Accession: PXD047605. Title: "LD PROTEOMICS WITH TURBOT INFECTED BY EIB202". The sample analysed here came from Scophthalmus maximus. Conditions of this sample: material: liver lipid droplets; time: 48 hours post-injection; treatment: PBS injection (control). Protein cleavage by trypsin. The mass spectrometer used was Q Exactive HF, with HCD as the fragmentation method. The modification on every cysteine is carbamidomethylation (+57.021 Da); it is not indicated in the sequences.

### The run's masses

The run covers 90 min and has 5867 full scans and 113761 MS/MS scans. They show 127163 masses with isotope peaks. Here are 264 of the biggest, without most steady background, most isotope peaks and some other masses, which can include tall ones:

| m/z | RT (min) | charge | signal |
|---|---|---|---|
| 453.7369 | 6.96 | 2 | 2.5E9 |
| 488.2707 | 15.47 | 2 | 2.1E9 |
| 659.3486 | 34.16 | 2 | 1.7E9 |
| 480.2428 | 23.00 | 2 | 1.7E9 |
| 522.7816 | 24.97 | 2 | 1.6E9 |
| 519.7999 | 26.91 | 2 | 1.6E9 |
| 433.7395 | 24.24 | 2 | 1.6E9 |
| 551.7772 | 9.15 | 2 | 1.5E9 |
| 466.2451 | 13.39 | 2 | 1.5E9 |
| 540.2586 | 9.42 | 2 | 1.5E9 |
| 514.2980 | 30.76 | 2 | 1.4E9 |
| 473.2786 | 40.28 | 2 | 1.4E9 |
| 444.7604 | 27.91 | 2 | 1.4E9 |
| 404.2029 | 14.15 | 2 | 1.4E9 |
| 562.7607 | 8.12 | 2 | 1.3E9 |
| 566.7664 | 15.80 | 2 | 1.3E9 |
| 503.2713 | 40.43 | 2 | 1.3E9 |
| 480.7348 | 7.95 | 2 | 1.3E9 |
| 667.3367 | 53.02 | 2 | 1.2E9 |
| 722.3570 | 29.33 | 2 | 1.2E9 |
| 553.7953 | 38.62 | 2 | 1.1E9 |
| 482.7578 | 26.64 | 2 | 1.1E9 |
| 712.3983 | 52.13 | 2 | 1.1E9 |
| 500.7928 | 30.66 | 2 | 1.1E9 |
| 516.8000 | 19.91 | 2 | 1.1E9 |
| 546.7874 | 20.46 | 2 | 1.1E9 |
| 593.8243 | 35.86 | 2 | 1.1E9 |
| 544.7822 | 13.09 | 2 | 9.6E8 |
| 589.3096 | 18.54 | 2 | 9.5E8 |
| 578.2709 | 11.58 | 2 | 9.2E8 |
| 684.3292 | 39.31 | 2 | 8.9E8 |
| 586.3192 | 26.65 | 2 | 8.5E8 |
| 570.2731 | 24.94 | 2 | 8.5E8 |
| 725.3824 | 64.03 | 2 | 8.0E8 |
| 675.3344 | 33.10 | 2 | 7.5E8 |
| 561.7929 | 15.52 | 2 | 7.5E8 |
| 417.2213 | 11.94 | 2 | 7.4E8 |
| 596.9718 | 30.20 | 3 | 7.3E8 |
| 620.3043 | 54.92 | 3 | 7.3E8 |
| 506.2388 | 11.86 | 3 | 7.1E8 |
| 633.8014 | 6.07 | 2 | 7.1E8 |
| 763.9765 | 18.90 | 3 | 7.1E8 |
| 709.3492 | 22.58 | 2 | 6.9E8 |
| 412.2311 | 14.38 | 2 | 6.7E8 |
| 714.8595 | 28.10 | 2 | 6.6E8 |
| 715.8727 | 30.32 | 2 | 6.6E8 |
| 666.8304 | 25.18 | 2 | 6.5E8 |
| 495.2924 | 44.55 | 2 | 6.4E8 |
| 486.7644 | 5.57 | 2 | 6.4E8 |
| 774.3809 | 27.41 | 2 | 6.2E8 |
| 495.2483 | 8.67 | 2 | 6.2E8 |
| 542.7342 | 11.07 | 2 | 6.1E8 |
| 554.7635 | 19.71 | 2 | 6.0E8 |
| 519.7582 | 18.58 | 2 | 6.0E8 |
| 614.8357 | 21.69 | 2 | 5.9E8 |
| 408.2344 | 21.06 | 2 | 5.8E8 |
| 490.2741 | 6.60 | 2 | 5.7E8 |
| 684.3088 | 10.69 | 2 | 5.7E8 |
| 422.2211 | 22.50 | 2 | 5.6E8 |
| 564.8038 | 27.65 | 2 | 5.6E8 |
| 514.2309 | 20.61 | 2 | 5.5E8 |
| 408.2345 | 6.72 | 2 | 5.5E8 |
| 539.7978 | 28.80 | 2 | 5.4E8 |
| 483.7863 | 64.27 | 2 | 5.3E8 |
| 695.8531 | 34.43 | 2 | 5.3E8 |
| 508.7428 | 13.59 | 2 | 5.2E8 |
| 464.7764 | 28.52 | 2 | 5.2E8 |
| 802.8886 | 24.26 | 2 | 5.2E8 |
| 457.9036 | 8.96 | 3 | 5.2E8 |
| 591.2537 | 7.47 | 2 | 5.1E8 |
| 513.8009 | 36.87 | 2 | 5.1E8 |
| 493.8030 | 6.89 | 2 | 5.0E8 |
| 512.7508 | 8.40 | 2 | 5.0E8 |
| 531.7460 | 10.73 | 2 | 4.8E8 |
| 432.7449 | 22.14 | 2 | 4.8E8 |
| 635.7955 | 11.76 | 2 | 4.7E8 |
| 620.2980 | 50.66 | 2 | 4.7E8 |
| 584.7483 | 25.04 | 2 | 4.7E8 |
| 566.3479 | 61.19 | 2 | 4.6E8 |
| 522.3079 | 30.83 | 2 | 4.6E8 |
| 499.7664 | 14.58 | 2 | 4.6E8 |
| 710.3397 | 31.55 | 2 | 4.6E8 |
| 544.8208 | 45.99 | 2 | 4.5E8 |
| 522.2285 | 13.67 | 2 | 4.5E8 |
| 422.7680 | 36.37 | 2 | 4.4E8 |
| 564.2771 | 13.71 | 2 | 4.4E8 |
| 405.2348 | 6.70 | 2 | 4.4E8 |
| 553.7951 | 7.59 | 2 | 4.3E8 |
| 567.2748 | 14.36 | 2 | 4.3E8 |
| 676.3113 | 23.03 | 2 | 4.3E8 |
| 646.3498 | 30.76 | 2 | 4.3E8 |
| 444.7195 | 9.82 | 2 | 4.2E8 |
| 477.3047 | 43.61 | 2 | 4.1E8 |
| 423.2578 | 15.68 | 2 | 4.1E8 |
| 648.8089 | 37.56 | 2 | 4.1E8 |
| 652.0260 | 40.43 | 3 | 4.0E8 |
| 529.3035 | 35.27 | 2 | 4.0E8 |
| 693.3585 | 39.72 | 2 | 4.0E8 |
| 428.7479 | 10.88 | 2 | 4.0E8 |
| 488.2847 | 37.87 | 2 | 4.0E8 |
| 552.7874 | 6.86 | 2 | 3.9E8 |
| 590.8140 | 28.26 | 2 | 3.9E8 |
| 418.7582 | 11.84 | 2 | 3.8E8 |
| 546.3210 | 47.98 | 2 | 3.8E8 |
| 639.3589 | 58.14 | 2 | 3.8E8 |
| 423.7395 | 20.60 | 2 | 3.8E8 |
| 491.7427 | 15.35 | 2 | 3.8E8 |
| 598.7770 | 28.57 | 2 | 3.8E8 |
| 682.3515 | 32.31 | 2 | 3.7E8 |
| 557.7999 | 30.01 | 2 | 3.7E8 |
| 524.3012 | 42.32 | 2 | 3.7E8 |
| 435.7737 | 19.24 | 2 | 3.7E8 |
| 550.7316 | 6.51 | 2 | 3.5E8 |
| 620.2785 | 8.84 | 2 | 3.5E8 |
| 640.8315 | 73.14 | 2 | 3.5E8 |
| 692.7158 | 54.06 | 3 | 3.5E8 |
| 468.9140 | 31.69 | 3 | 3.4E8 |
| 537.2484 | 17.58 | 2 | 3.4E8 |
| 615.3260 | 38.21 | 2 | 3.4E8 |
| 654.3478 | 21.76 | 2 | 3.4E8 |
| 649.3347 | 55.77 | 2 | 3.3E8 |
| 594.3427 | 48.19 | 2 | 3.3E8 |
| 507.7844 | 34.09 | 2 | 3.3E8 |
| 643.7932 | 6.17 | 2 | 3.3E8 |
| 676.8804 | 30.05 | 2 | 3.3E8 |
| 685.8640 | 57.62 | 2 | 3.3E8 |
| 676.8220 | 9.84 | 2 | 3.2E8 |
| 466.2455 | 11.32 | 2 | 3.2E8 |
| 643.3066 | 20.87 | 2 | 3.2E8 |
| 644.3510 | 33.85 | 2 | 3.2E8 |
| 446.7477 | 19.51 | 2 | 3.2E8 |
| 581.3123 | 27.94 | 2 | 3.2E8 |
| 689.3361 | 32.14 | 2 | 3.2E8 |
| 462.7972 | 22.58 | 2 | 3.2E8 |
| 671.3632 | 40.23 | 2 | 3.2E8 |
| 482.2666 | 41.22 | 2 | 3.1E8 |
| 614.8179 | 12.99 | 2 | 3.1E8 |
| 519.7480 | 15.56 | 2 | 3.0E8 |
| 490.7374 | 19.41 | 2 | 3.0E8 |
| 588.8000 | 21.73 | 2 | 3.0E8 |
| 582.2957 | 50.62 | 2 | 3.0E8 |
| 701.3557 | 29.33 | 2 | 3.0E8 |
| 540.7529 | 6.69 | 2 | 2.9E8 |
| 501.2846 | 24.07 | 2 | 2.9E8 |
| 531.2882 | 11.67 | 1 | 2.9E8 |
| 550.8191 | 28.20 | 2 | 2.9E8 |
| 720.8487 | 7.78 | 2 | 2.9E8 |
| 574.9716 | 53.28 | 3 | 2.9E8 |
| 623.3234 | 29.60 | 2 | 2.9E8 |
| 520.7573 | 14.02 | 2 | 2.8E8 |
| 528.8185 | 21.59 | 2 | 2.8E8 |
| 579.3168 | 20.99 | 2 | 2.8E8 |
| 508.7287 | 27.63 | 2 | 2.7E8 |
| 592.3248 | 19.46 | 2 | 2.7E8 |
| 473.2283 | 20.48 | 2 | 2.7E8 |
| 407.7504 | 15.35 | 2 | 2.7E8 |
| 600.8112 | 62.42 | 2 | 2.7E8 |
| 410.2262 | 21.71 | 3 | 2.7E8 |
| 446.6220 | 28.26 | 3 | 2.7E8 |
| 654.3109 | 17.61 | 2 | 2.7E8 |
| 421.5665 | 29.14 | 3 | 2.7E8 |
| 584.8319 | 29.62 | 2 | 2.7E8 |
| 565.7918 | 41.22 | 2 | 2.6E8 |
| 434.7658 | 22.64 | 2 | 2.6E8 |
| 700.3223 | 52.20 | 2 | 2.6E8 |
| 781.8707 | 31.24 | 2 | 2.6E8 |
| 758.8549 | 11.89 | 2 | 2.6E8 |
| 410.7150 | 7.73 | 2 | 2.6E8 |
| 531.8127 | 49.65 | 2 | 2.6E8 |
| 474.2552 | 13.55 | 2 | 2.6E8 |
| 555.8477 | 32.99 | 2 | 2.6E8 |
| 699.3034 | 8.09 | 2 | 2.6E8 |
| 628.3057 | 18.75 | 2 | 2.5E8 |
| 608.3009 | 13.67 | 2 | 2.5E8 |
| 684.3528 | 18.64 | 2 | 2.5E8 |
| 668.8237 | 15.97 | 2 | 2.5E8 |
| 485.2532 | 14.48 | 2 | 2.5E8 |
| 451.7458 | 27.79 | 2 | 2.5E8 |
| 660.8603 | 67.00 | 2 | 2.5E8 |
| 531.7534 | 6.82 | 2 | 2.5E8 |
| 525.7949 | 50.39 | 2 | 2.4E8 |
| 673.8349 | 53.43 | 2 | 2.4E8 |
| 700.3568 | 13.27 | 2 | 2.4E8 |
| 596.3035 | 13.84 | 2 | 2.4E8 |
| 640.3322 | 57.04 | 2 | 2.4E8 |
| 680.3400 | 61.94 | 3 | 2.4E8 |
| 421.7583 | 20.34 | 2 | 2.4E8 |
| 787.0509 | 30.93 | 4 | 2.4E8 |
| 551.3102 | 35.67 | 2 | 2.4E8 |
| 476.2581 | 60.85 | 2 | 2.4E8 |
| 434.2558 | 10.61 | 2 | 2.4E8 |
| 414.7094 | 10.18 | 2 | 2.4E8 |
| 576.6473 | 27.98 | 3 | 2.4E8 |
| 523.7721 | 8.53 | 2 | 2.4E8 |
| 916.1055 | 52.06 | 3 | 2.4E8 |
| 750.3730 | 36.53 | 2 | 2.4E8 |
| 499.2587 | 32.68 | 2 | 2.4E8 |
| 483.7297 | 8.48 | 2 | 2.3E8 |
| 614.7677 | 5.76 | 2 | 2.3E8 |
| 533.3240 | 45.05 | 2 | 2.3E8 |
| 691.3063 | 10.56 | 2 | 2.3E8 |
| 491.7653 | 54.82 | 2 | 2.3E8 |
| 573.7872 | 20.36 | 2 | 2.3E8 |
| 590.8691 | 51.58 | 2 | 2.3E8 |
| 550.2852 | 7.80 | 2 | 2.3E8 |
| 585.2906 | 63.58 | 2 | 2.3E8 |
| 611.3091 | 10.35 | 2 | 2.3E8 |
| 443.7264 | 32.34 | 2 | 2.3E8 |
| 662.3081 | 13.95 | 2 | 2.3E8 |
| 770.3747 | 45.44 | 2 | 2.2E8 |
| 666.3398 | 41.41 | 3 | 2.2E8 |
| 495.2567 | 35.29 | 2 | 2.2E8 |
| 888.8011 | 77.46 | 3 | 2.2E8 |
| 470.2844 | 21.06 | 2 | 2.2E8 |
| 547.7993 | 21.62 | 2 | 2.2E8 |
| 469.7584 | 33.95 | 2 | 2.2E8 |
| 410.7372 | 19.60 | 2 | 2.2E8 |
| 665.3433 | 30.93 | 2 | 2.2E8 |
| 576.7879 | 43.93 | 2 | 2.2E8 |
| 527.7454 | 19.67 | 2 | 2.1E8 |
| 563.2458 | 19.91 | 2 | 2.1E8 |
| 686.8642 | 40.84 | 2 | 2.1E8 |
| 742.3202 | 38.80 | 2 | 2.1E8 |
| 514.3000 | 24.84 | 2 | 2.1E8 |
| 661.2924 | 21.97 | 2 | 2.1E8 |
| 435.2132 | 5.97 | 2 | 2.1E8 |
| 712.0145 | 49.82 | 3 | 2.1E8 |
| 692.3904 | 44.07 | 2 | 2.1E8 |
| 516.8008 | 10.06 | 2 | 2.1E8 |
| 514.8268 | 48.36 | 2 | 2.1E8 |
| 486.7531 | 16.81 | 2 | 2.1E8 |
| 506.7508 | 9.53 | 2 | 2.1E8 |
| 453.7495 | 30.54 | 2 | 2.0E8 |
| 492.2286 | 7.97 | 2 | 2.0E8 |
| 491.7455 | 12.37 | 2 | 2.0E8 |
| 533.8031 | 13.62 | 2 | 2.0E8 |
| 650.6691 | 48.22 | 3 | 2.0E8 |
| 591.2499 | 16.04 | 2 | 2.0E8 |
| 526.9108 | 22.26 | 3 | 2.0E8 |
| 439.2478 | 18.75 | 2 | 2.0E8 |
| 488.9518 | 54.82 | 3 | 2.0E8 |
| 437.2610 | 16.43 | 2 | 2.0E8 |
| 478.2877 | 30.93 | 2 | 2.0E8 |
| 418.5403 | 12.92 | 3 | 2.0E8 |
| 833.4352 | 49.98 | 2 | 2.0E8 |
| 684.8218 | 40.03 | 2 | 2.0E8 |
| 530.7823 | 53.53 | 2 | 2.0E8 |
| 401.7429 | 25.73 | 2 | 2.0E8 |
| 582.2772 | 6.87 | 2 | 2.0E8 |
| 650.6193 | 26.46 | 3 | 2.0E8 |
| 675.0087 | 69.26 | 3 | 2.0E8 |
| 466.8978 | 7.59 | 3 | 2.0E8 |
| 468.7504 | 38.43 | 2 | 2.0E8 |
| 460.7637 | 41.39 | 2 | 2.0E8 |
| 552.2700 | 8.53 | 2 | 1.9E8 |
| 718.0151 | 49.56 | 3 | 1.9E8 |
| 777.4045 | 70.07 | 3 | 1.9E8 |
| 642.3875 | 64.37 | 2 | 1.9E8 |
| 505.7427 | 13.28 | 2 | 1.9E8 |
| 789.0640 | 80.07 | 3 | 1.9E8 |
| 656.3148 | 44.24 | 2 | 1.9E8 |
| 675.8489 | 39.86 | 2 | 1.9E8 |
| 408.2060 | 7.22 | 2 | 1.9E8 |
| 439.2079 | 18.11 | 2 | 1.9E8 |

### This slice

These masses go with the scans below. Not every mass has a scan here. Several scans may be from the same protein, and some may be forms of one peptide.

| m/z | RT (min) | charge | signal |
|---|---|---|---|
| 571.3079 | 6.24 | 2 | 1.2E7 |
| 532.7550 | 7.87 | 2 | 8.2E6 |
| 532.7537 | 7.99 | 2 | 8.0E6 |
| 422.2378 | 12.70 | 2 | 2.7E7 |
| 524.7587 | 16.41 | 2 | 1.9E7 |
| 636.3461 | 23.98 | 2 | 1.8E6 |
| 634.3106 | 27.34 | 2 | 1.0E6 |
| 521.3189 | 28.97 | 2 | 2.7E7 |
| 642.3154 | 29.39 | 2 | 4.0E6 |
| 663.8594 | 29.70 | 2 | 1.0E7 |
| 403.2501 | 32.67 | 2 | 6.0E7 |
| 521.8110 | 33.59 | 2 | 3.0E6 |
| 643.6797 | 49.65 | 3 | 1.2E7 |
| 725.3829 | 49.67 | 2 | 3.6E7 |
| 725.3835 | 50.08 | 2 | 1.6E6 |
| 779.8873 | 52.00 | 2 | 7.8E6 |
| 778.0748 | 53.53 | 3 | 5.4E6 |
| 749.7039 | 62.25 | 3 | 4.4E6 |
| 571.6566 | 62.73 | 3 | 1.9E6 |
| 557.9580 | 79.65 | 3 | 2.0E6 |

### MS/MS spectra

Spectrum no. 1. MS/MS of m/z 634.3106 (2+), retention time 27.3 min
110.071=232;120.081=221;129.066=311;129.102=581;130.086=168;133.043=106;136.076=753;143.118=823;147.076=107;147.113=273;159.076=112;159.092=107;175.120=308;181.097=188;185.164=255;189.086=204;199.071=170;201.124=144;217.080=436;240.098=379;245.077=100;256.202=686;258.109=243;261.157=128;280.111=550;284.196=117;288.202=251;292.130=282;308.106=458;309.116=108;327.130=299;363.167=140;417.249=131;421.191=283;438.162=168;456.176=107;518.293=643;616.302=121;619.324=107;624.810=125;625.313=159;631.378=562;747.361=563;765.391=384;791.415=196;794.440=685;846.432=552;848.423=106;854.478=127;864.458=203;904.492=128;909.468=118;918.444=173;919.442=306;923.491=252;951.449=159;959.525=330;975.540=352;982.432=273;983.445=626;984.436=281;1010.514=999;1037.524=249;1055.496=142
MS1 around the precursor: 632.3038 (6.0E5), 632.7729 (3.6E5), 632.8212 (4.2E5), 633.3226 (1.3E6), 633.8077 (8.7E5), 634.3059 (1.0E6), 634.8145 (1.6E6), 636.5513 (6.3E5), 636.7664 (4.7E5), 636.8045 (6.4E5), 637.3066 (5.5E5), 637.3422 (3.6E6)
Fragment ions:
y1 175.120
y2 288.202
y3 417.249
y4 518.293
y5 631.378
y6 794.440
y7 923.491
y8 1010.514
b2 258.109
b2-H2O 240.098
b3-H2O 327.130
b4-H2O 456.176
precursor-H2O 2+ 625.313
Y immonium 136.076
ID: EQSEYLTELR, probability 0.99

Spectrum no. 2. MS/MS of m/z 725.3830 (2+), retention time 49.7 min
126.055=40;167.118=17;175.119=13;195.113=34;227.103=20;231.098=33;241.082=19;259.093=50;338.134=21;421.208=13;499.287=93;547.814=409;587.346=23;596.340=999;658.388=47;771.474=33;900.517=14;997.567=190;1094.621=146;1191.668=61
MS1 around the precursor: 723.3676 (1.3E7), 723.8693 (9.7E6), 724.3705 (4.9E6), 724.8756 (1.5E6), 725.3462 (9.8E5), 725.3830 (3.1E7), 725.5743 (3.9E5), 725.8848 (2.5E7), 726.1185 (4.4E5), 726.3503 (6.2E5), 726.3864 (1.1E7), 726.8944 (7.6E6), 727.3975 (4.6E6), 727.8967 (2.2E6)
Fragment ions:
y1 175.119
y5 587.346
y6 658.388
y7 771.474
y8 900.517
y9 997.567
y9 2+ 499.287
y10 1094.621
y10 2+ 547.814
y11 1191.668
y11 2+ 596.340
b2 259.093
b2-H2O 241.082
b3-H2O 338.134
a2 231.098
internal-PP-CO 167.118
internal-PP 195.113
internal-EP 227.103
internal-EPPP 421.208
ID: EEPPPEIAAEVLR, probability 0.99

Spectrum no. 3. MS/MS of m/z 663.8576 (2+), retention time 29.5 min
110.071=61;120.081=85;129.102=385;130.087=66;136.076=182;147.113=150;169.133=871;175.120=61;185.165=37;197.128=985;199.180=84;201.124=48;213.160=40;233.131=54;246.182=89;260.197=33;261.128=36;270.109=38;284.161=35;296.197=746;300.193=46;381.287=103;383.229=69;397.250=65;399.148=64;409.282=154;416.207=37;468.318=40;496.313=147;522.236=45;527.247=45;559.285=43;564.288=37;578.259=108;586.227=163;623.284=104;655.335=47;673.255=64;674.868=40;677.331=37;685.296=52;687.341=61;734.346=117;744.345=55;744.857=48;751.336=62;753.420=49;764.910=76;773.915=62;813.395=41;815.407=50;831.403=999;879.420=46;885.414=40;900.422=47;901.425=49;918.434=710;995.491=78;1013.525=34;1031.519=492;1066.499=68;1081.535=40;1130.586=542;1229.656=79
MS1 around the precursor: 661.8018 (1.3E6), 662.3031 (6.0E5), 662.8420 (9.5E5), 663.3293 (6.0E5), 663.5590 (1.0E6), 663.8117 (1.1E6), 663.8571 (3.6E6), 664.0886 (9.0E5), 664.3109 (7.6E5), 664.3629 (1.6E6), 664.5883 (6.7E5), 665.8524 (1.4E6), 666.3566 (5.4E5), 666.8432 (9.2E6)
Fragment ions:
y1 147.113
y2 246.182
y5 578.259
y6 677.331
y7 734.346
y8 831.403
y8 2+ 416.207
y9 918.434
y10 1031.519
y11 1130.586
y12 1229.656
b2 197.128
b3 296.197
b4 409.282
b5 496.313
b11 1081.535
y1-H2O 129.102
y1-NH3 130.087
y8-H2O 813.395
y9-H2O 900.422
a2 169.133
a4 381.287
a5 468.318
internal-VL-CO 185.165
internal-LS 201.124
internal-VL 213.160
internal-VLS 300.193
internal-PGVCGD 586.227
y9-H2O iso1 901.425
ID: PVVLSPGVCGDVK, probability 0.99

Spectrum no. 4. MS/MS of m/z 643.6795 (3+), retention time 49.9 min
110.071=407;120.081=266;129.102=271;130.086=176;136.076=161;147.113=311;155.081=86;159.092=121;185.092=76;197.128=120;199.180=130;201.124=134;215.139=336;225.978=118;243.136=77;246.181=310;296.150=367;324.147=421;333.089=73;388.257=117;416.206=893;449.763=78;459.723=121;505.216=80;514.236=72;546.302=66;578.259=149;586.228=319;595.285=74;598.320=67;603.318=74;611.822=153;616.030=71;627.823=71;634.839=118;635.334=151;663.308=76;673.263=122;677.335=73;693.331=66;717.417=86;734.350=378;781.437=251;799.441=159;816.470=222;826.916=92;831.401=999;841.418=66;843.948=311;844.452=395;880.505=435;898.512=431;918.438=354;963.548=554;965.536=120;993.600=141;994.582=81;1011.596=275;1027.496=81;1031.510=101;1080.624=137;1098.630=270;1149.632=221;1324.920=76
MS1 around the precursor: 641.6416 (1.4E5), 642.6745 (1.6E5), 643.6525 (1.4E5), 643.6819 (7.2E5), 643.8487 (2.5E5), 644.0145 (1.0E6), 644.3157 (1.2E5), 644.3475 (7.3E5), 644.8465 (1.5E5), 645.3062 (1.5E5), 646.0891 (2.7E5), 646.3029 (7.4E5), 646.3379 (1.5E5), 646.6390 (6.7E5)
Compared with scan 3, the neutral mass is about 602.32 Da heavier. Recurring here: scan 3's y2, y5, y6, y7, y8, y8 2+, y9 and y10. Shifted by that mass: scan 3's b2 to 799.441 (b7 here), b3 to 898.512 (b8 here), b4 to 1011.596 (b9 here), b5 to 1098.630 (b10 here).
Fragment ions:
y1 147.113
y2 246.181
y5 578.259
y6 677.335
y7 734.350
y8 831.401
y8 2+ 416.206
y9 918.438
y9 2+ 459.723
y10 1031.510
y16 2+ 843.948
b2 243.136
b5 603.318
b7 799.441
b8 898.512
b8 2+ 449.763
b9 1011.596
b10 1098.630
y1-H2O 129.102
y1-NH3 130.086
b7-H2O 781.437
b8-H2O 880.505
b9-H2O 993.600
b9-NH3 994.582
b10-H2O 1080.624
a2 215.139
internal-PG 155.081
internal-SP 185.092
internal-PV 197.128
internal-LS 201.124
internal-CGD 333.089
internal-PGVCGD 586.228
F immonium 120.081
y16 2+ iso1 844.452
ID: ELGFRPVVLSPGVCGDVK, probability 0.99

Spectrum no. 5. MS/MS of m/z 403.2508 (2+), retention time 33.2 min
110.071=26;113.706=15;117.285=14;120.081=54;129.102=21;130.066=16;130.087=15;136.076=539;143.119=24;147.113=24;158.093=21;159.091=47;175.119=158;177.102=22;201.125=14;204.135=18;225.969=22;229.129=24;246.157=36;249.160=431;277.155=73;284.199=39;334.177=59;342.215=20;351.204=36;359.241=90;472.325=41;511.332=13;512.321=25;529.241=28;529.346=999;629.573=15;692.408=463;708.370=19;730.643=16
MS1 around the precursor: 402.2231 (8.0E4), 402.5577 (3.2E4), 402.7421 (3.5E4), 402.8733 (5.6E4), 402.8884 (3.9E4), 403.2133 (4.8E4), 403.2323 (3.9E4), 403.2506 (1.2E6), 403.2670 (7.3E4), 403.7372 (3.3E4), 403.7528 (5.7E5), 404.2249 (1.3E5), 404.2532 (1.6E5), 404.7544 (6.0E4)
Fragment ions:
y1 175.119
y2 246.157
y3 359.241
y4 472.325
y5 529.346
y6 692.408
b2 277.155
b3 334.177
y1-NH3 158.093
y2-NH3 229.129
y3-NH3 342.215
y5-NH3 512.321
a2 249.160
internal-GLL 284.199
Y immonium 136.076
ID: LYGLLAR, probability 0.98

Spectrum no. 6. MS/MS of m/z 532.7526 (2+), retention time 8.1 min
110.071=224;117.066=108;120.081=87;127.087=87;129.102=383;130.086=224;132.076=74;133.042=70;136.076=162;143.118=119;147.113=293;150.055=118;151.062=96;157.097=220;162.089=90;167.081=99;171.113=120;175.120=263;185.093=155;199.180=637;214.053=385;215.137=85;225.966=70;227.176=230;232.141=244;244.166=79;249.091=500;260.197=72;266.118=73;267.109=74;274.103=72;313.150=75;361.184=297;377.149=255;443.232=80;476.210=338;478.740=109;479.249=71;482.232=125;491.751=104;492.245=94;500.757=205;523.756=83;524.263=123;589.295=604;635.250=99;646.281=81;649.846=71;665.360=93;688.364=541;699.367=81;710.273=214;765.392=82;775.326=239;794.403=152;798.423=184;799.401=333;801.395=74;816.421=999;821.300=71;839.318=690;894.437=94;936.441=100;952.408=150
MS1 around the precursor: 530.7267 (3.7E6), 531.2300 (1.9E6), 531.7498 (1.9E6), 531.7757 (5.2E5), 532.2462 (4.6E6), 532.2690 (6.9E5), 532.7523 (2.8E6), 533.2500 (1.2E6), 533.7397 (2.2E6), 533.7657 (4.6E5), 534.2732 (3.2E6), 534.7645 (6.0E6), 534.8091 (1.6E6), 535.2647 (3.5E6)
Fragment ions:
y1 175.120
y2 232.141
y3 361.184
y6 688.364
y7 816.421
y8 2+ 482.232
b2 249.091
b3 377.149
b5 589.295
y7-NH3 799.401
b2-CH4SO 185.093
b3-CH4SO 313.150
precursor-CH4SO 2+ 500.757
precursor-H2O 2+ 523.756
ID: TM[Oxidation]QVLDEGR, probability 0.90

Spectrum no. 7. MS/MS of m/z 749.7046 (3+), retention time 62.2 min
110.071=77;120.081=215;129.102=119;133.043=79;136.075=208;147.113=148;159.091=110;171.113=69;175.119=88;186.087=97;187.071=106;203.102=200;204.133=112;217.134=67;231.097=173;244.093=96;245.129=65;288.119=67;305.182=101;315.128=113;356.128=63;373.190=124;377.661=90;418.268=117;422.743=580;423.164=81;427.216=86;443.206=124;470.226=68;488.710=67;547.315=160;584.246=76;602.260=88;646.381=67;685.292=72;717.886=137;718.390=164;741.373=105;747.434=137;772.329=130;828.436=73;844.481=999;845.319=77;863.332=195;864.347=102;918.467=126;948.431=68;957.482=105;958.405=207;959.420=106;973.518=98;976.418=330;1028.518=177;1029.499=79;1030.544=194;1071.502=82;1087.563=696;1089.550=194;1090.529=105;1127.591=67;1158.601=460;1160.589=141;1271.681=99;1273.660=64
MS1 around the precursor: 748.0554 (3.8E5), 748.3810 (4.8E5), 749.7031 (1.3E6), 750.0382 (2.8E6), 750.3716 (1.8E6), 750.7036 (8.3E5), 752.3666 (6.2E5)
Fragment ions:
y1 147.113
y2 204.133
y3 305.182
y4 418.268
y5 547.315
y6 646.381
y7 747.434
y8 844.481
y8 2+ 422.743
y9 973.518
y10 1030.544
y11 1087.563
y12 1158.601
y13 1271.681
b2 231.097
b3 288.119
b6 602.260
b8 863.332
b9 976.418
y1-H2O 129.102
b6-H2O 584.246
b7-H2O 685.292
b8-H2O 845.319
b9-H2O 958.405
b10-H2O 1071.502
a2 203.102
internal-AGG 186.087
internal-EG 187.071
internal-GGE 244.093
internal-AGGE 315.128
internal-EPTV 427.216
C(cam) immonium 133.043
W immonium 159.091
ID: TEGWGATCLLAGGEPTVELTGK, probability 0.99

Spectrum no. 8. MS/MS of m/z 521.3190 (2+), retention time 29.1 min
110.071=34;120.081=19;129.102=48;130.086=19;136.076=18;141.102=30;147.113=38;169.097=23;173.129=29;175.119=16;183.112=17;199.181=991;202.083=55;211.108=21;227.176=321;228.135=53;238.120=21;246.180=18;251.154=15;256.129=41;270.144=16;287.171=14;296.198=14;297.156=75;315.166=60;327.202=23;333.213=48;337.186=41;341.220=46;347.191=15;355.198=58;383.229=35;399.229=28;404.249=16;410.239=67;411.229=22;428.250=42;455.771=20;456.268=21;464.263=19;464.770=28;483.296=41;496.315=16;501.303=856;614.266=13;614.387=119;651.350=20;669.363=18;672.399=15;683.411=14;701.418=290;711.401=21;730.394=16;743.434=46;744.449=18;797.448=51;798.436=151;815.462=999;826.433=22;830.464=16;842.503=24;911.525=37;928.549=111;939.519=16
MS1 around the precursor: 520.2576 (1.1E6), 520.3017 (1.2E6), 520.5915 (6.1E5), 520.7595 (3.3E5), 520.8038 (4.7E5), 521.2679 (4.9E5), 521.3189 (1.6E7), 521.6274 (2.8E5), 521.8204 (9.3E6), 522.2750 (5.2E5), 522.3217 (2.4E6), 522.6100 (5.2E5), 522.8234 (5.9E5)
Fragment ions:
y1 147.113
y2 246.180
y3 333.213
y4 404.249
y5 501.303
y5 2+ 251.154
y6 614.387
y7 701.418
y8 815.462
y9 928.549
b2 227.176
b3 341.220
b4 428.250
y1-H2O 129.102
y1-NH3 130.086
y5-H2O 483.296
y7-H2O 683.411
y8-H2O 797.448
y8-NH3 798.436
y8-H2O 2+ 399.229
y9-NH3 911.525
y9-H2O 2+ 455.771
y9-NH3 2+ 456.268
b4-H2O 410.239
a2 199.181
internal-PA-CO 141.102
internal-PA 169.097
internal-NS 202.083
internal-LN 228.135
internal-PAS-H2O 238.120
internal-PAS 256.129
internal-LNS-H2O 297.156
internal-LNS 315.166
internal-PASV 355.198
ID: LLNSIPASVK, probability 0.99

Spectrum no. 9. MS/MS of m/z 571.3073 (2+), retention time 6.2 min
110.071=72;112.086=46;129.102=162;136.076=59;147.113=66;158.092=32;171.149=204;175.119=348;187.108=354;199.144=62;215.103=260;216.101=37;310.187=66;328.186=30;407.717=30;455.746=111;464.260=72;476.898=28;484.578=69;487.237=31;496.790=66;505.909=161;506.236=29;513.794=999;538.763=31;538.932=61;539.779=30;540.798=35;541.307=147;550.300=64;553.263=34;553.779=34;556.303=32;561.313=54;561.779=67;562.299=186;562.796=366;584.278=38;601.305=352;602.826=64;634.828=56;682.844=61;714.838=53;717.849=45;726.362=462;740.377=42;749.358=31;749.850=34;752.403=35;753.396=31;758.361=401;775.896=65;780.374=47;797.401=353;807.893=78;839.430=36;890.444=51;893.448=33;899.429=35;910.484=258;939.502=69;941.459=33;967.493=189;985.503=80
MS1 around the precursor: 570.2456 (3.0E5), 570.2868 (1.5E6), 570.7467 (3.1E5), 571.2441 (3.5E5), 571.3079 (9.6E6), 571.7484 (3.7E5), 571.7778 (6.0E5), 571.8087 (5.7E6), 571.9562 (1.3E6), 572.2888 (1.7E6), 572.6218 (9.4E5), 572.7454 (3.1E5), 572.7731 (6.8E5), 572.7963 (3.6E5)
Fragment ions:
y1 175.119
y5 601.305
y7 2+ 407.717
y8 2+ 464.260
y9 2+ 513.794
b2 215.103
b3 328.186
b5 541.307
b7 752.403
b8 839.430
b9 967.493
y1-NH3 158.092
y5-NH3 584.278
y6-NH3 740.377
y7-NH3 797.401
y8-NH3 910.484
y8-NH3 2+ 455.746
a2 187.108
a9 939.502
precursor-H2O 2+ 562.299
precursor-NH3 2+ 562.796
R-NH3 immonium 112.086
ID: DVLGRPNSQR, probability 0.99

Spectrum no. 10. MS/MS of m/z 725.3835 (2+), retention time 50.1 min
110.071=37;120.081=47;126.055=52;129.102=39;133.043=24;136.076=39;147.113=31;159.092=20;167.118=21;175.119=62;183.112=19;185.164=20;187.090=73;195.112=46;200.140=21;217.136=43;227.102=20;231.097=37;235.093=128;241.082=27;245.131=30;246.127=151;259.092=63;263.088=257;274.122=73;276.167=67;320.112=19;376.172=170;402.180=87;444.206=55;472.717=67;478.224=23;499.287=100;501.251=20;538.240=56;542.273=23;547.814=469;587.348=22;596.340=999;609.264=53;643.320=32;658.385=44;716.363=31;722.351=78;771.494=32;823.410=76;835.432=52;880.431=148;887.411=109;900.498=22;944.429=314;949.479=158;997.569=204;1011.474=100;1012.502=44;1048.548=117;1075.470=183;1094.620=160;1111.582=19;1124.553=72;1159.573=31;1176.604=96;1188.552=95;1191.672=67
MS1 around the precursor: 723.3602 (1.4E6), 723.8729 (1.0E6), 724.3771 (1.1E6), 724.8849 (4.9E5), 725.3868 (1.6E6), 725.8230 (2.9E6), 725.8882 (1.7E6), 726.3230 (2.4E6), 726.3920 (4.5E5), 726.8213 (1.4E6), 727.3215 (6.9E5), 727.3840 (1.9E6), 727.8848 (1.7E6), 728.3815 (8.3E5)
Same precursor as scan 2 and at about the same time. Recurring here: that scan's y5, y6, y9, y9 2+, y10, y10 2+, y11 and y11 2+.
Fragment ions:
y1 175.119
y5 587.348
y6 658.385
y9 997.569
y9 2+ 499.287
y10 1094.620
y10 2+ 547.814
y11 1191.672
y11 2+ 596.340
b2 259.092
b2-H2O 241.082
a2 231.097
ID: EEPPPEIAAEVLR, probability 0.99
Another precursor seems to contribute: CLQVNLLMSDTR (2+), giving b2 274.122, y2 276.167, b3 402.180, y4 478.224, b4 501.251, y5 609.264, y6 722.351, y7 835.432, y8 949.479, y9 1048.548, y10 1176.604

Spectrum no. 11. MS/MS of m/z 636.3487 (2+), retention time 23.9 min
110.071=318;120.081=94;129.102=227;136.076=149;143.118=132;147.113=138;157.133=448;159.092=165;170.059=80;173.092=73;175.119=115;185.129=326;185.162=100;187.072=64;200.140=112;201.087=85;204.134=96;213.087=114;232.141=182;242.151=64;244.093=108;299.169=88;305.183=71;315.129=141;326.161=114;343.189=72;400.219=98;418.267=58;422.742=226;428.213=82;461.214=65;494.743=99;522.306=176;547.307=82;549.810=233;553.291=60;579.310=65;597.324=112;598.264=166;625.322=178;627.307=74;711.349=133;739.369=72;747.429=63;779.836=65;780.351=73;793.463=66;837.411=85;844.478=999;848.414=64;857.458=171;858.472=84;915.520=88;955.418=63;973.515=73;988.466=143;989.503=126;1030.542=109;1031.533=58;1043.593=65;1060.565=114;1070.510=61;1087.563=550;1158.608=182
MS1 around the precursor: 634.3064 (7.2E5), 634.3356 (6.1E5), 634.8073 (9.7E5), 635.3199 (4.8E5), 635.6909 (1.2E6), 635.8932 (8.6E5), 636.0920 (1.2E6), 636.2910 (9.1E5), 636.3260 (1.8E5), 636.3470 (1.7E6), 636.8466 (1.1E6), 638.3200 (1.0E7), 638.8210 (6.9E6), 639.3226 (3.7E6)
Compared with scan 7, this peptide measures about 975.41 Da lighter. Shared peaks include that scan's y5, y7, y8, y8 2+, y9, y10, y11 and y12.
Fragment ions:
y1 147.113
y2 204.134
y3 305.183
y4 418.267
y5 547.307
y7 747.429
y8 844.478
y8 2+ 422.742
y9 973.515
y10 1030.542
y11 1087.563
y12 1158.608
b2 185.129
b3 242.151
b4 299.169
b5 428.213
y1-H2O 129.102
a2 157.133
a5 400.219
internal-GE 187.072
internal-GGE 244.093
internal-AGGE 315.129
ID: LAGGEPTVELTGK, probability 0.99

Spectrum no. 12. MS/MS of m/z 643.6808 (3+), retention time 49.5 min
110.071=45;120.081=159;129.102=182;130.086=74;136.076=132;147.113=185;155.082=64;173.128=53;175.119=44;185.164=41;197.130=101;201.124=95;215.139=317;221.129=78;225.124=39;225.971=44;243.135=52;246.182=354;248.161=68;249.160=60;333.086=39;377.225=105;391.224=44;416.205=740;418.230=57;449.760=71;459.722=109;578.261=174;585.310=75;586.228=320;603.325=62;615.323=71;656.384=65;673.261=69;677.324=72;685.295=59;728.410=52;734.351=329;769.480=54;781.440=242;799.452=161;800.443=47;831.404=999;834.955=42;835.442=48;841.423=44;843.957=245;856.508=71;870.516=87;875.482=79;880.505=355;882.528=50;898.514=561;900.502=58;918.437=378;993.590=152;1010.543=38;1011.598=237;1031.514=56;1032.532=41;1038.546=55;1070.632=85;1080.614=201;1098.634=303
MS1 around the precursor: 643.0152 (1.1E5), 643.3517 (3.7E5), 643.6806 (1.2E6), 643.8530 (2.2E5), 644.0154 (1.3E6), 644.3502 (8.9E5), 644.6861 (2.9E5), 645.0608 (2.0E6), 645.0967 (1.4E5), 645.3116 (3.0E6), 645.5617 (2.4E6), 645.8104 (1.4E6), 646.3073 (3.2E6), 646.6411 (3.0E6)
The same precursor as scan 4 and at about the same time. The peaks in common include scan 4's y6, y7, y8, y8 2+, y9, y9 2+, y10 and y16 2+.
Fragment ions:
y1 147.113
y2 246.182
y4 418.230
y5 578.261
y6 677.324
y7 734.351
y8 831.404
y8 2+ 416.205
y9 918.437
y9 2+ 459.722
y10 1031.514
y16 2+ 843.957
y17 2+ 900.502
b2 243.135
b5 603.325
b7 799.452
b8 898.514
b8 2+ 449.760
b9 1011.598
b10 1098.634
y1-H2O 129.102
y1-NH3 130.086
y16-H2O 2+ 834.955
y16-NH3 2+ 835.442
b2-H2O 225.124
b5-H2O 585.310
b7-H2O 781.440
b7-H2O 2+ 391.224
b8-H2O 880.505
b9-H2O 993.590
b10-H2O 1080.614
a2 215.139
a8 870.516
a10 1070.632
internal-PG 155.082
internal-LS-CO 173.128
internal-PV 197.130
internal-LS 201.124
internal-CGD 333.086
internal-PGVCGD 586.228
F immonium 120.081
ID: ELGFRPVVLSPGVCGDVK, probability 0.99

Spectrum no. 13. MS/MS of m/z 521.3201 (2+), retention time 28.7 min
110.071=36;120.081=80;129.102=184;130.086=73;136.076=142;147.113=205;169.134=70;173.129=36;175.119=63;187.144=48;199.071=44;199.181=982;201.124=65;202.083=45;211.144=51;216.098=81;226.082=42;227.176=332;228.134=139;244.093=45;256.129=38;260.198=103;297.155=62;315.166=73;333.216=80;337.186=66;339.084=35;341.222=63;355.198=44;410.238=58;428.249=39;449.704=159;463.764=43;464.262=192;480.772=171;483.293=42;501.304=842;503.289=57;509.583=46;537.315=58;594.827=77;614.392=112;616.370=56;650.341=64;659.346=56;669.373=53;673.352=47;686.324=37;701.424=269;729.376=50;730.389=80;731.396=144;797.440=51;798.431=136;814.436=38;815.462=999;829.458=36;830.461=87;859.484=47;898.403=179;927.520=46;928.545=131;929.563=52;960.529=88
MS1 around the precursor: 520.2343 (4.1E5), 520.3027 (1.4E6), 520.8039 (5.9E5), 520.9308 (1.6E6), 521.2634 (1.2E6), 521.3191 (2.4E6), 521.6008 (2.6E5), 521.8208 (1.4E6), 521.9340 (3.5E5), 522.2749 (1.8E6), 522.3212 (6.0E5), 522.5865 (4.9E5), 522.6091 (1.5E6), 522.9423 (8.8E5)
The same precursor as scan 8 and at about the same time. Recurring here: that scan's b4, y1, y3, y5, y6, y7, y8 and y9.
Fragment ions:
y1 147.113
y3 333.216
y5 501.304
y6 614.392
y7 701.424
y8 815.462
y9 928.545
b2 227.176
b3 341.222
b4 428.249
y1-H2O 129.102
y1-NH3 130.086
y5-H2O 483.293
y8-H2O 797.440
y8-NH3 798.431
b4-H2O 410.238
a2 199.181
internal-SI-CO 173.129
internal-SI 201.124
internal-NS 202.083
internal-IP 211.144
internal-LN 228.134
internal-PAS 256.129
internal-LNS-H2O 297.155
internal-LNS 315.166
internal-PASV 355.198
ID: LLNSIPASVK, probability 0.99

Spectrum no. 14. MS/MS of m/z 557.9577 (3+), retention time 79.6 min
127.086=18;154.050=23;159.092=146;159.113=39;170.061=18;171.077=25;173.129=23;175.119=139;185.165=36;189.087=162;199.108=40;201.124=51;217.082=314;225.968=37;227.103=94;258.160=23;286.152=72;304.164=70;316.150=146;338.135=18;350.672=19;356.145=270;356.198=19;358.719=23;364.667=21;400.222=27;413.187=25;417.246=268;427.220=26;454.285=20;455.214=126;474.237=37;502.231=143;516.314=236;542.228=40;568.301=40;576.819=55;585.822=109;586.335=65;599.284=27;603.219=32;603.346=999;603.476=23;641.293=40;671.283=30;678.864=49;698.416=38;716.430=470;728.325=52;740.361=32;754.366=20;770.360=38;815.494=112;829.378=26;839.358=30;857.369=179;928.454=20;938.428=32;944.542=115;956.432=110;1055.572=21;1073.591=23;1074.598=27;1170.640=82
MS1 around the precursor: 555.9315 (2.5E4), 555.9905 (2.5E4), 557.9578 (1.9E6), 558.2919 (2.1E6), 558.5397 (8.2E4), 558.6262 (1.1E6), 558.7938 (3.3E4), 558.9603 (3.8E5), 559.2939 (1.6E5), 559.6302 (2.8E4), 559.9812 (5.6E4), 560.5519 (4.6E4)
Fragment ions:
y1 175.119
y2 304.164
y3 417.246
y4 516.314
y5 603.346
y6 716.430
y6 2+ 358.719
y7 815.494
y8 944.542
y9 1073.591
y10 1170.640
y10 2+ 585.822
y11 2+ 678.864
b2 217.082
b3 316.150
b4 502.231
b5 599.284
b6 728.325
b7 857.369
b8 956.432
y2-H2O 286.152
y3-NH3 400.222
y6-H2O 698.416
y9-H2O 1055.572
y10-H2O 2+ 576.819
b7-H2O 839.358
b8-H2O 938.428
a2 189.087
a4 474.237
a7 829.378
internal-LS-CO 173.129
internal-PE-CO 199.108
internal-LS 201.124
internal-PE 227.103
internal-PEE-H2O 338.135
internal-PEE 356.145
internal-PEEV 455.214
internal-WPEE 542.228
internal-PEEVL 568.301
W immonium 159.092
y9 iso1 1074.598
ID: SEVWPEEVLSVLER, probability 0.99

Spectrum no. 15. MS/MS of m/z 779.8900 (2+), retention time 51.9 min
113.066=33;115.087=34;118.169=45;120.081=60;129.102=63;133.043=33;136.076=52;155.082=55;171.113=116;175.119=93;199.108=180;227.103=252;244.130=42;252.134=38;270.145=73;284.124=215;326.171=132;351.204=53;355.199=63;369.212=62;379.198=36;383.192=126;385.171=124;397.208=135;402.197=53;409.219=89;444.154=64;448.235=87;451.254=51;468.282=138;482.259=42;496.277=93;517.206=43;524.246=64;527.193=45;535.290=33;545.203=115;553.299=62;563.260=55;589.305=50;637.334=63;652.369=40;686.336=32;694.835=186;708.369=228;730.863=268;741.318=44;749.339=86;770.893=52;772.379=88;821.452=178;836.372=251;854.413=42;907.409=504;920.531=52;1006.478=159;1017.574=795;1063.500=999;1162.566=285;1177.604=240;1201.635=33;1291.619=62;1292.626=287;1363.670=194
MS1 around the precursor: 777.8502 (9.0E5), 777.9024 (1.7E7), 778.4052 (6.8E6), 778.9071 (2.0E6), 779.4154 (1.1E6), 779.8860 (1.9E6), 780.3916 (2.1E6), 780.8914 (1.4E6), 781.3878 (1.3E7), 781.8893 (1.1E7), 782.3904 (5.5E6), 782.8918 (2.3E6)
Fragment ions:
y1 175.119
y3 448.235
y4 563.260
y5 749.339
y6 836.372
y7 907.409
y8 1006.478
y9 1063.500
y10 1162.566
y11 1291.619
y12 2+ 694.835
b2 171.113
b4 397.208
b5 496.277
b6 553.299
b7 652.369
b4-H2O 379.198
b6-H2O 535.290
a4 369.212
a5 468.282
internal-GPE 284.124
internal-PEV 326.171
internal-GPEV 383.192
internal-PEVGV 482.259
C(cam) immonium 133.043
ID: LGPEVGVASWDLCR, probability 0.99

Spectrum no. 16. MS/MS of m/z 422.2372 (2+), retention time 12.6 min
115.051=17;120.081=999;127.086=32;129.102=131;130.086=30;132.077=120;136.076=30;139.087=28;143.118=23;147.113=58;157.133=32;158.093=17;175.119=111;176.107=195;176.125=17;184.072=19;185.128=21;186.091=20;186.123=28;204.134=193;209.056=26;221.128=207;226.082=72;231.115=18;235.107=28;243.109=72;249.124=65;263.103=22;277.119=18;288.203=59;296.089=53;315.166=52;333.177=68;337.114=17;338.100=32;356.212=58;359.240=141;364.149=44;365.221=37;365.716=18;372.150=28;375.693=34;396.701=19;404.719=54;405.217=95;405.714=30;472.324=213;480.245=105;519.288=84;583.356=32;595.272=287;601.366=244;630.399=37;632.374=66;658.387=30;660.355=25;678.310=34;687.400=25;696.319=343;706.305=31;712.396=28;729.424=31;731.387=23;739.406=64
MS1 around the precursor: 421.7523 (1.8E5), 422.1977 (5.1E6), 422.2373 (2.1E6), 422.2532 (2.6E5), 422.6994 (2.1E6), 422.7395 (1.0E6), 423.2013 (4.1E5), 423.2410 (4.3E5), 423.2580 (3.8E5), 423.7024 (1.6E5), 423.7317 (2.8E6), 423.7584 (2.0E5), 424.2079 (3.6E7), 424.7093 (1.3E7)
Fragment ions:
y1 175.119
y2 288.203
y3 359.240
y4 472.324
y5 601.366
y6 729.424
b2 243.109
b3 372.150
y1-NH3 158.093
y5-H2O 583.356
y6-NH3 712.396
y6-H2O 2+ 356.212
b2-NH3 226.082
y1 iso1 176.125
ID: NQELALR, probability 0.99
Another precursor seems to contribute: FTDFEGK (2+), giving y1 147.113, y2 204.134, b2 249.124, y3 333.177, b3 364.149, y4 480.245, y5 595.272, y6 696.319

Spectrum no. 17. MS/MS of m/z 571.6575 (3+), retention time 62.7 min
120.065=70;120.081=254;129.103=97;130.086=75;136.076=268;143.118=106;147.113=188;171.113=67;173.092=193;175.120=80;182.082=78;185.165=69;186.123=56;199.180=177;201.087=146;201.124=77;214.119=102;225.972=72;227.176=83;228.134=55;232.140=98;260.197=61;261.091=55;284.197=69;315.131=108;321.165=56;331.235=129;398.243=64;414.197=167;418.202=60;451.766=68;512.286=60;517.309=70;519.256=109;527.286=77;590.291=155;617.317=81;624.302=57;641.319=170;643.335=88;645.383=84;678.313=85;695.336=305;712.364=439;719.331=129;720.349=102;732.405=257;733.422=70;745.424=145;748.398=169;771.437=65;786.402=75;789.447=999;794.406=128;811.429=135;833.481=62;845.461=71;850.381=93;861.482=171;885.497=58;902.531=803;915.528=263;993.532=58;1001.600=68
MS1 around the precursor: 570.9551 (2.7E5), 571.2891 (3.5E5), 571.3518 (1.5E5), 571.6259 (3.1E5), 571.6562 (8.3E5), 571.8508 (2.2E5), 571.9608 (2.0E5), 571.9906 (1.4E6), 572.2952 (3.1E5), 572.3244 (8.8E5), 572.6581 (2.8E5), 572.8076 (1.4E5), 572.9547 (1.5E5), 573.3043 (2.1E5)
Fragment ions:
y1 147.113
y2 260.197
y3 331.235
y6 645.383
y8 789.447
y9 902.531
y9 2+ 451.766
y10 1001.600
b2 201.087
b3 315.131
b4 414.197
b5 527.286
b6 641.319
b7 712.364
b8 811.429
y1-H2O 129.103
y1-NH3 130.086
y8-H2O 771.437
y9-NH3 885.497
b6-NH3 624.302
b7-NH3 695.336
b8-NH3 794.406
a2 173.092
internal-AV-CO 143.118
internal-AV 171.113
internal-NV-CO 186.123
internal-SI 201.124
internal-NV 214.119
internal-LN 228.134
internal-AVI 284.197
internal-VLNA 398.243
ID: AENVLNAVIGSNSIALK, probability 0.99
Another precursor seems to contribute: RDYLSLIMEATADGR (3+), giving y1 175.120, y2 232.140, y4 418.202, y5 519.256, y6 590.291, y7 719.331, b6 748.398, b7 861.482

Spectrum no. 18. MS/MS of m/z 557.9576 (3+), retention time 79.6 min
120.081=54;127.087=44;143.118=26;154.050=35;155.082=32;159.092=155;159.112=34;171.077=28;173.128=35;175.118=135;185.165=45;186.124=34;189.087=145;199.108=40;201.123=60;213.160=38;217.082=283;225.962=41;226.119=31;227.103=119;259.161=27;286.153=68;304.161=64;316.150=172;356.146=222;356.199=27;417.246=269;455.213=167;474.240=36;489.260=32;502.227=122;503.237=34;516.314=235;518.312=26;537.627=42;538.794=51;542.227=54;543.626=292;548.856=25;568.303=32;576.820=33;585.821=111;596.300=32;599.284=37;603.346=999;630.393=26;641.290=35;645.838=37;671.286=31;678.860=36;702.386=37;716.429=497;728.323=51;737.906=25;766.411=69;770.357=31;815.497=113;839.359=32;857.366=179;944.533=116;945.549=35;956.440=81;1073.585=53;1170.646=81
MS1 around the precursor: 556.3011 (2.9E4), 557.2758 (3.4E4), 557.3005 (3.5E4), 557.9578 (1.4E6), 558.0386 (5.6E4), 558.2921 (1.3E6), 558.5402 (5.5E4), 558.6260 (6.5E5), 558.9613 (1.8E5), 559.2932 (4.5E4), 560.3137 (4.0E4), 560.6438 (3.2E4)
The same precursor as scan 14 and at about the same time. Recurring here: scan 14's y4, y5, y6, y7, y8, y9, y10 2+ and y11 2+.
Fragment ions:
y1 175.118
y2 304.161
y3 417.246
y4 516.314
y5 603.346
y6 716.429
y7 815.497
y8 944.533
y9 1073.585
y10 2+ 585.821
y11 2+ 678.860
b2 217.082
b3 316.150
b4 502.227
b5 599.284
b6 728.323
b7 857.366
b8 956.440
y2-H2O 286.153
y10-H2O 2+ 576.820
b7-H2O 839.359
a2 189.087
internal-LS-CO 173.128
internal-VL-CO 185.165
internal-PE-CO 199.108
internal-LS 201.123
internal-VL 213.160
internal-PE 227.103
internal-PEE 356.146
internal-PEEV 455.213
internal-WPEE 542.227
W immonium 159.092
ID: SEVWPEEVLSVLER, probability 0.99

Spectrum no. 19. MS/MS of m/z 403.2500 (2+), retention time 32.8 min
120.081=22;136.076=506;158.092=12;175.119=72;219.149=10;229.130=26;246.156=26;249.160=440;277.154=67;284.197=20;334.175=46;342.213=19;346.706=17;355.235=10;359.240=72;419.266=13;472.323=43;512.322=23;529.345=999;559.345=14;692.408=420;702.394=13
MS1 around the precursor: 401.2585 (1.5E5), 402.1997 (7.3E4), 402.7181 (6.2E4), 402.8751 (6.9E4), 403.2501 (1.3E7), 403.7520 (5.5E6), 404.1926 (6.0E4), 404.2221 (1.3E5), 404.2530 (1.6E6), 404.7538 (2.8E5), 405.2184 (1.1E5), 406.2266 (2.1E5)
The same precursor as scan 5 and at about the same time. Shared peaks include scan 5's b2, b3, y1, y2, y3, y4, y5 and y6.
Fragment ions:
y1 175.119
y2 246.156
y3 359.240
y4 472.323
y5 529.345
y6 692.408
y6 2+ 346.706
b2 277.154
b3 334.175
y1-NH3 158.092
y2-NH3 229.130
y3-NH3 342.213
y5-NH3 512.322
a2 249.160
internal-GLL 284.197
internal-GLLA 355.235
Y immonium 136.076
ID: LYGLLAR, probability 0.98

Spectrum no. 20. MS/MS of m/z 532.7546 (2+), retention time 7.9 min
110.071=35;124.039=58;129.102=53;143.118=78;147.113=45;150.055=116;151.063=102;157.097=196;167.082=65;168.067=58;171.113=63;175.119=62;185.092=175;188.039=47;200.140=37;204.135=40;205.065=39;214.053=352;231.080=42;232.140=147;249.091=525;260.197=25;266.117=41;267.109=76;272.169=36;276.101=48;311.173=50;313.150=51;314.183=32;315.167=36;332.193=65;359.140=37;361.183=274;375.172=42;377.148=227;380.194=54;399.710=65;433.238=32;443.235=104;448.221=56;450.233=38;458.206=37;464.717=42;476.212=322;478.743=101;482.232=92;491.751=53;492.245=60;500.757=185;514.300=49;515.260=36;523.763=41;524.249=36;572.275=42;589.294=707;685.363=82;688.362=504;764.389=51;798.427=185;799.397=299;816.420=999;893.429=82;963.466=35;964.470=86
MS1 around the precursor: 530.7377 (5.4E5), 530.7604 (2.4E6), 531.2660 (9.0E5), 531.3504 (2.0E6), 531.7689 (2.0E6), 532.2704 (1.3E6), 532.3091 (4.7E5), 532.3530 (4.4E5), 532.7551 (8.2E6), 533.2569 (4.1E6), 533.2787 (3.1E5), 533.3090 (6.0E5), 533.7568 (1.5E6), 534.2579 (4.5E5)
Same precursor as scan 6 and at about the same time. The peaks in common include that scan's b2, b3, y1, y2, y3, y6, y7 and y8 2+.
Fragment ions:
y1 175.119
y2 232.140
y3 361.183
y6 688.362
y7 816.420
y8 2+ 482.232
b2 249.091
b3 377.148
y7-NH3 799.397
y7-H2O 2+ 399.710
y8-CH4SO 2+ 450.233
b2-CH4SO 185.092
b2-H2O 231.080
b3-CH4SO 313.150
b3-H2O 359.140
b4-H2O 458.206
b5-NH3 572.275
precursor-CH4SO 2+ 500.757
internal-M[Oxidation]Q 276.101
internal-M[Oxidation]QV 375.172
ID: TM[Oxidation]QVLDEGR, probability 0.99

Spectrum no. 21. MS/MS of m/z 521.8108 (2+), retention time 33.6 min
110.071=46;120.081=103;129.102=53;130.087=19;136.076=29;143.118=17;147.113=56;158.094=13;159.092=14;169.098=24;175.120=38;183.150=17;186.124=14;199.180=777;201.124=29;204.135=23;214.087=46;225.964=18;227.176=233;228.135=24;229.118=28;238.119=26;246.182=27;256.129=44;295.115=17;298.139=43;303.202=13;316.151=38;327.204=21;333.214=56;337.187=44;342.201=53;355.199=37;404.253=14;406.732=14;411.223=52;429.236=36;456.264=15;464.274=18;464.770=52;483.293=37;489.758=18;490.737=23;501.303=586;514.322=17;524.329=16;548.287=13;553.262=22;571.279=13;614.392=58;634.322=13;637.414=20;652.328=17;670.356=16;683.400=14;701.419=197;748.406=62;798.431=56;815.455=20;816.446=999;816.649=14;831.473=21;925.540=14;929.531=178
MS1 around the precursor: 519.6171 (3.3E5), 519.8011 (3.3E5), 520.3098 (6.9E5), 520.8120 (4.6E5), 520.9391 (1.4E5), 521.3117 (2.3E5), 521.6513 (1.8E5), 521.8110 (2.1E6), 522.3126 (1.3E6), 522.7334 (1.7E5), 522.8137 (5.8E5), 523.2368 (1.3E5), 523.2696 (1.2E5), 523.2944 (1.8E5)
Compared with scan 13, the neutral mass is about 0.98 Da heavier. Shared peaks include scan 13's b2, y1, y3, y5, y6 and y7. Moved by the same mass: scan 13's b3 to 342.201, b4 to 429.236, y8 to 816.446, y9 to 929.531.
Fragment ions:
y1 147.113
y2 246.182
y3 333.214
y4 404.253
y5 501.303
y6 614.392
y7 701.419
y8 816.446
y9 929.531
b2 227.176
b3 342.201
b4 429.236
y1-H2O 129.102
y1-NH3 130.087
y5-H2O 483.293
y8-H2O 798.431
y9-H2O 2+ 456.264
b4-H2O 411.223
a2 199.180
internal-PA 169.098
internal-SI 201.124
internal-LN[Deamidated] 229.118
internal-PAS-H2O 238.119
internal-PAS 256.129
internal-LN[Deamidated]S-H2O 298.139
internal-LN[Deamidated]S 316.151
internal-PASV 355.199
ID: LLN[Deamidated]SIPASVK, probability 0.99

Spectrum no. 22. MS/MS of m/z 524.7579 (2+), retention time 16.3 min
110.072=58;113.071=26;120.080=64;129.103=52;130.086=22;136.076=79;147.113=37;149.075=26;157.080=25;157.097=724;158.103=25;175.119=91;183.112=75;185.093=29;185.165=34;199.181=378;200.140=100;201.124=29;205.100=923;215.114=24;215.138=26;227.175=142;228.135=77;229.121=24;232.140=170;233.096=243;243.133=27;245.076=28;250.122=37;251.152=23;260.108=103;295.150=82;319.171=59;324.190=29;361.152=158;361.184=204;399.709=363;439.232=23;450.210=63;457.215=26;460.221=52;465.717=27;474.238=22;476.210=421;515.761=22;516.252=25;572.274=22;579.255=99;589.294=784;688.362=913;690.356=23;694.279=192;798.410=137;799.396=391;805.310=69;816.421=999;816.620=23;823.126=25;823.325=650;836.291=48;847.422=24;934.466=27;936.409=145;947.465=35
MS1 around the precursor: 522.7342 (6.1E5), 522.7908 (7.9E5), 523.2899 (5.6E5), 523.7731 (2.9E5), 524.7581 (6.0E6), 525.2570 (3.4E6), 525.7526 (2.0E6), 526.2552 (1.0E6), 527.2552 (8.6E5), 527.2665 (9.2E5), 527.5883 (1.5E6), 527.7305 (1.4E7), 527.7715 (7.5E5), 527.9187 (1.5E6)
Against scan 6, the neutral mass is about 15.99 Da lighter. Recurring here: scan 6's y1, y2, y3, y6 and y7. Shifted by that mass, divided by the ion's charge: scan 6's b2 to 233.096, b3 to 361.152, y8 2+ to 474.238.
Fragment ions:
y1 175.119
y2 232.140
y3 361.184
y4 476.210
y5 589.294
y5 2+ 295.150
y6 688.362
y7 816.421
y8 947.465
y8 2+ 474.238
b2 233.096
b3 361.152
b4 460.221
y2-NH3 215.114
y7-H2O 798.410
y7-NH3 799.396
y7-H2O 2+ 399.709
y8-NH3 2+ 465.717
a2 205.100
internal-QV-CO 200.140
internal-LD-CO 201.124
internal-QV 228.135
internal-LD 229.121
internal-DE 245.076
internal-MQ 260.108
ID: TMQVLDEGR, probability 0.99

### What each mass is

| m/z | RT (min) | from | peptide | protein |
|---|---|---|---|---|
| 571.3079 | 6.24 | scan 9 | DVLGRPNSQR | glyctk |
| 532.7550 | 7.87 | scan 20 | TM[Oxidation]QVLDEGR | glyctk |
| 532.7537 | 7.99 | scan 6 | TM[Oxidation]QVLDEGR | glyctk |
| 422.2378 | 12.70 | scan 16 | NQELALR | glyctk |
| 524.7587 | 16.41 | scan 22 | TMQVLDEGR | glyctk |
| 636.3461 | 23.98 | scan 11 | LAGGEPTVELTGK | glyctk |
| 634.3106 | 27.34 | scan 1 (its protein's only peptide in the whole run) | EQSEYLTELR | Sorting nexin-30 (A0A6A4SFR0) (rests on one peptide) |
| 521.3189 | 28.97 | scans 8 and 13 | LLNSIPASVK | glyctk |
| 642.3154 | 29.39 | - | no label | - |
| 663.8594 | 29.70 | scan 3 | PVVLSPGVCGDVK | glyctk |
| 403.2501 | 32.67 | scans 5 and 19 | LYGLLAR | glyctk |
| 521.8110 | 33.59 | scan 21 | LLN[Deamidated]SIPASVK | glyctk |
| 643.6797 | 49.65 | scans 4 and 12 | ELGFRPVVLSPGVCGDVK | glyctk |
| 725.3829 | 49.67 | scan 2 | EEPPPEIAAEVLR | glyctk |
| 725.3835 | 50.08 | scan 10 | EEPPPEIAAEVLR | glyctk |
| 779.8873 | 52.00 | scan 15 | LGPEVGVASWDLCR | glyctk |
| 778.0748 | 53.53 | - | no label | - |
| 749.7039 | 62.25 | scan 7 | TEGWGATCLLAGGEPTVELTGK | glyctk |
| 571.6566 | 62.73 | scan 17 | AENVLNAVIGSNSIALK | glyctk |
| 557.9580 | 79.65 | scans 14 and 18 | SEVWPEEVLSVLER | glyctk |

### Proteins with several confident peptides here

- Scans 2, 3, 4, 5, 6, 7, 8, 9, 10, 11, 12, 13, 14, 15, 16, 17, 18, 19, 20, 21 and 22: 13 peptides of Glycerate kinase (glyctk, A0A2U9BF46). These scans cover residues 261-274, 277-296, 306-322, 330-347, 352-358, 364-421 and 427-433 of its 532 residues.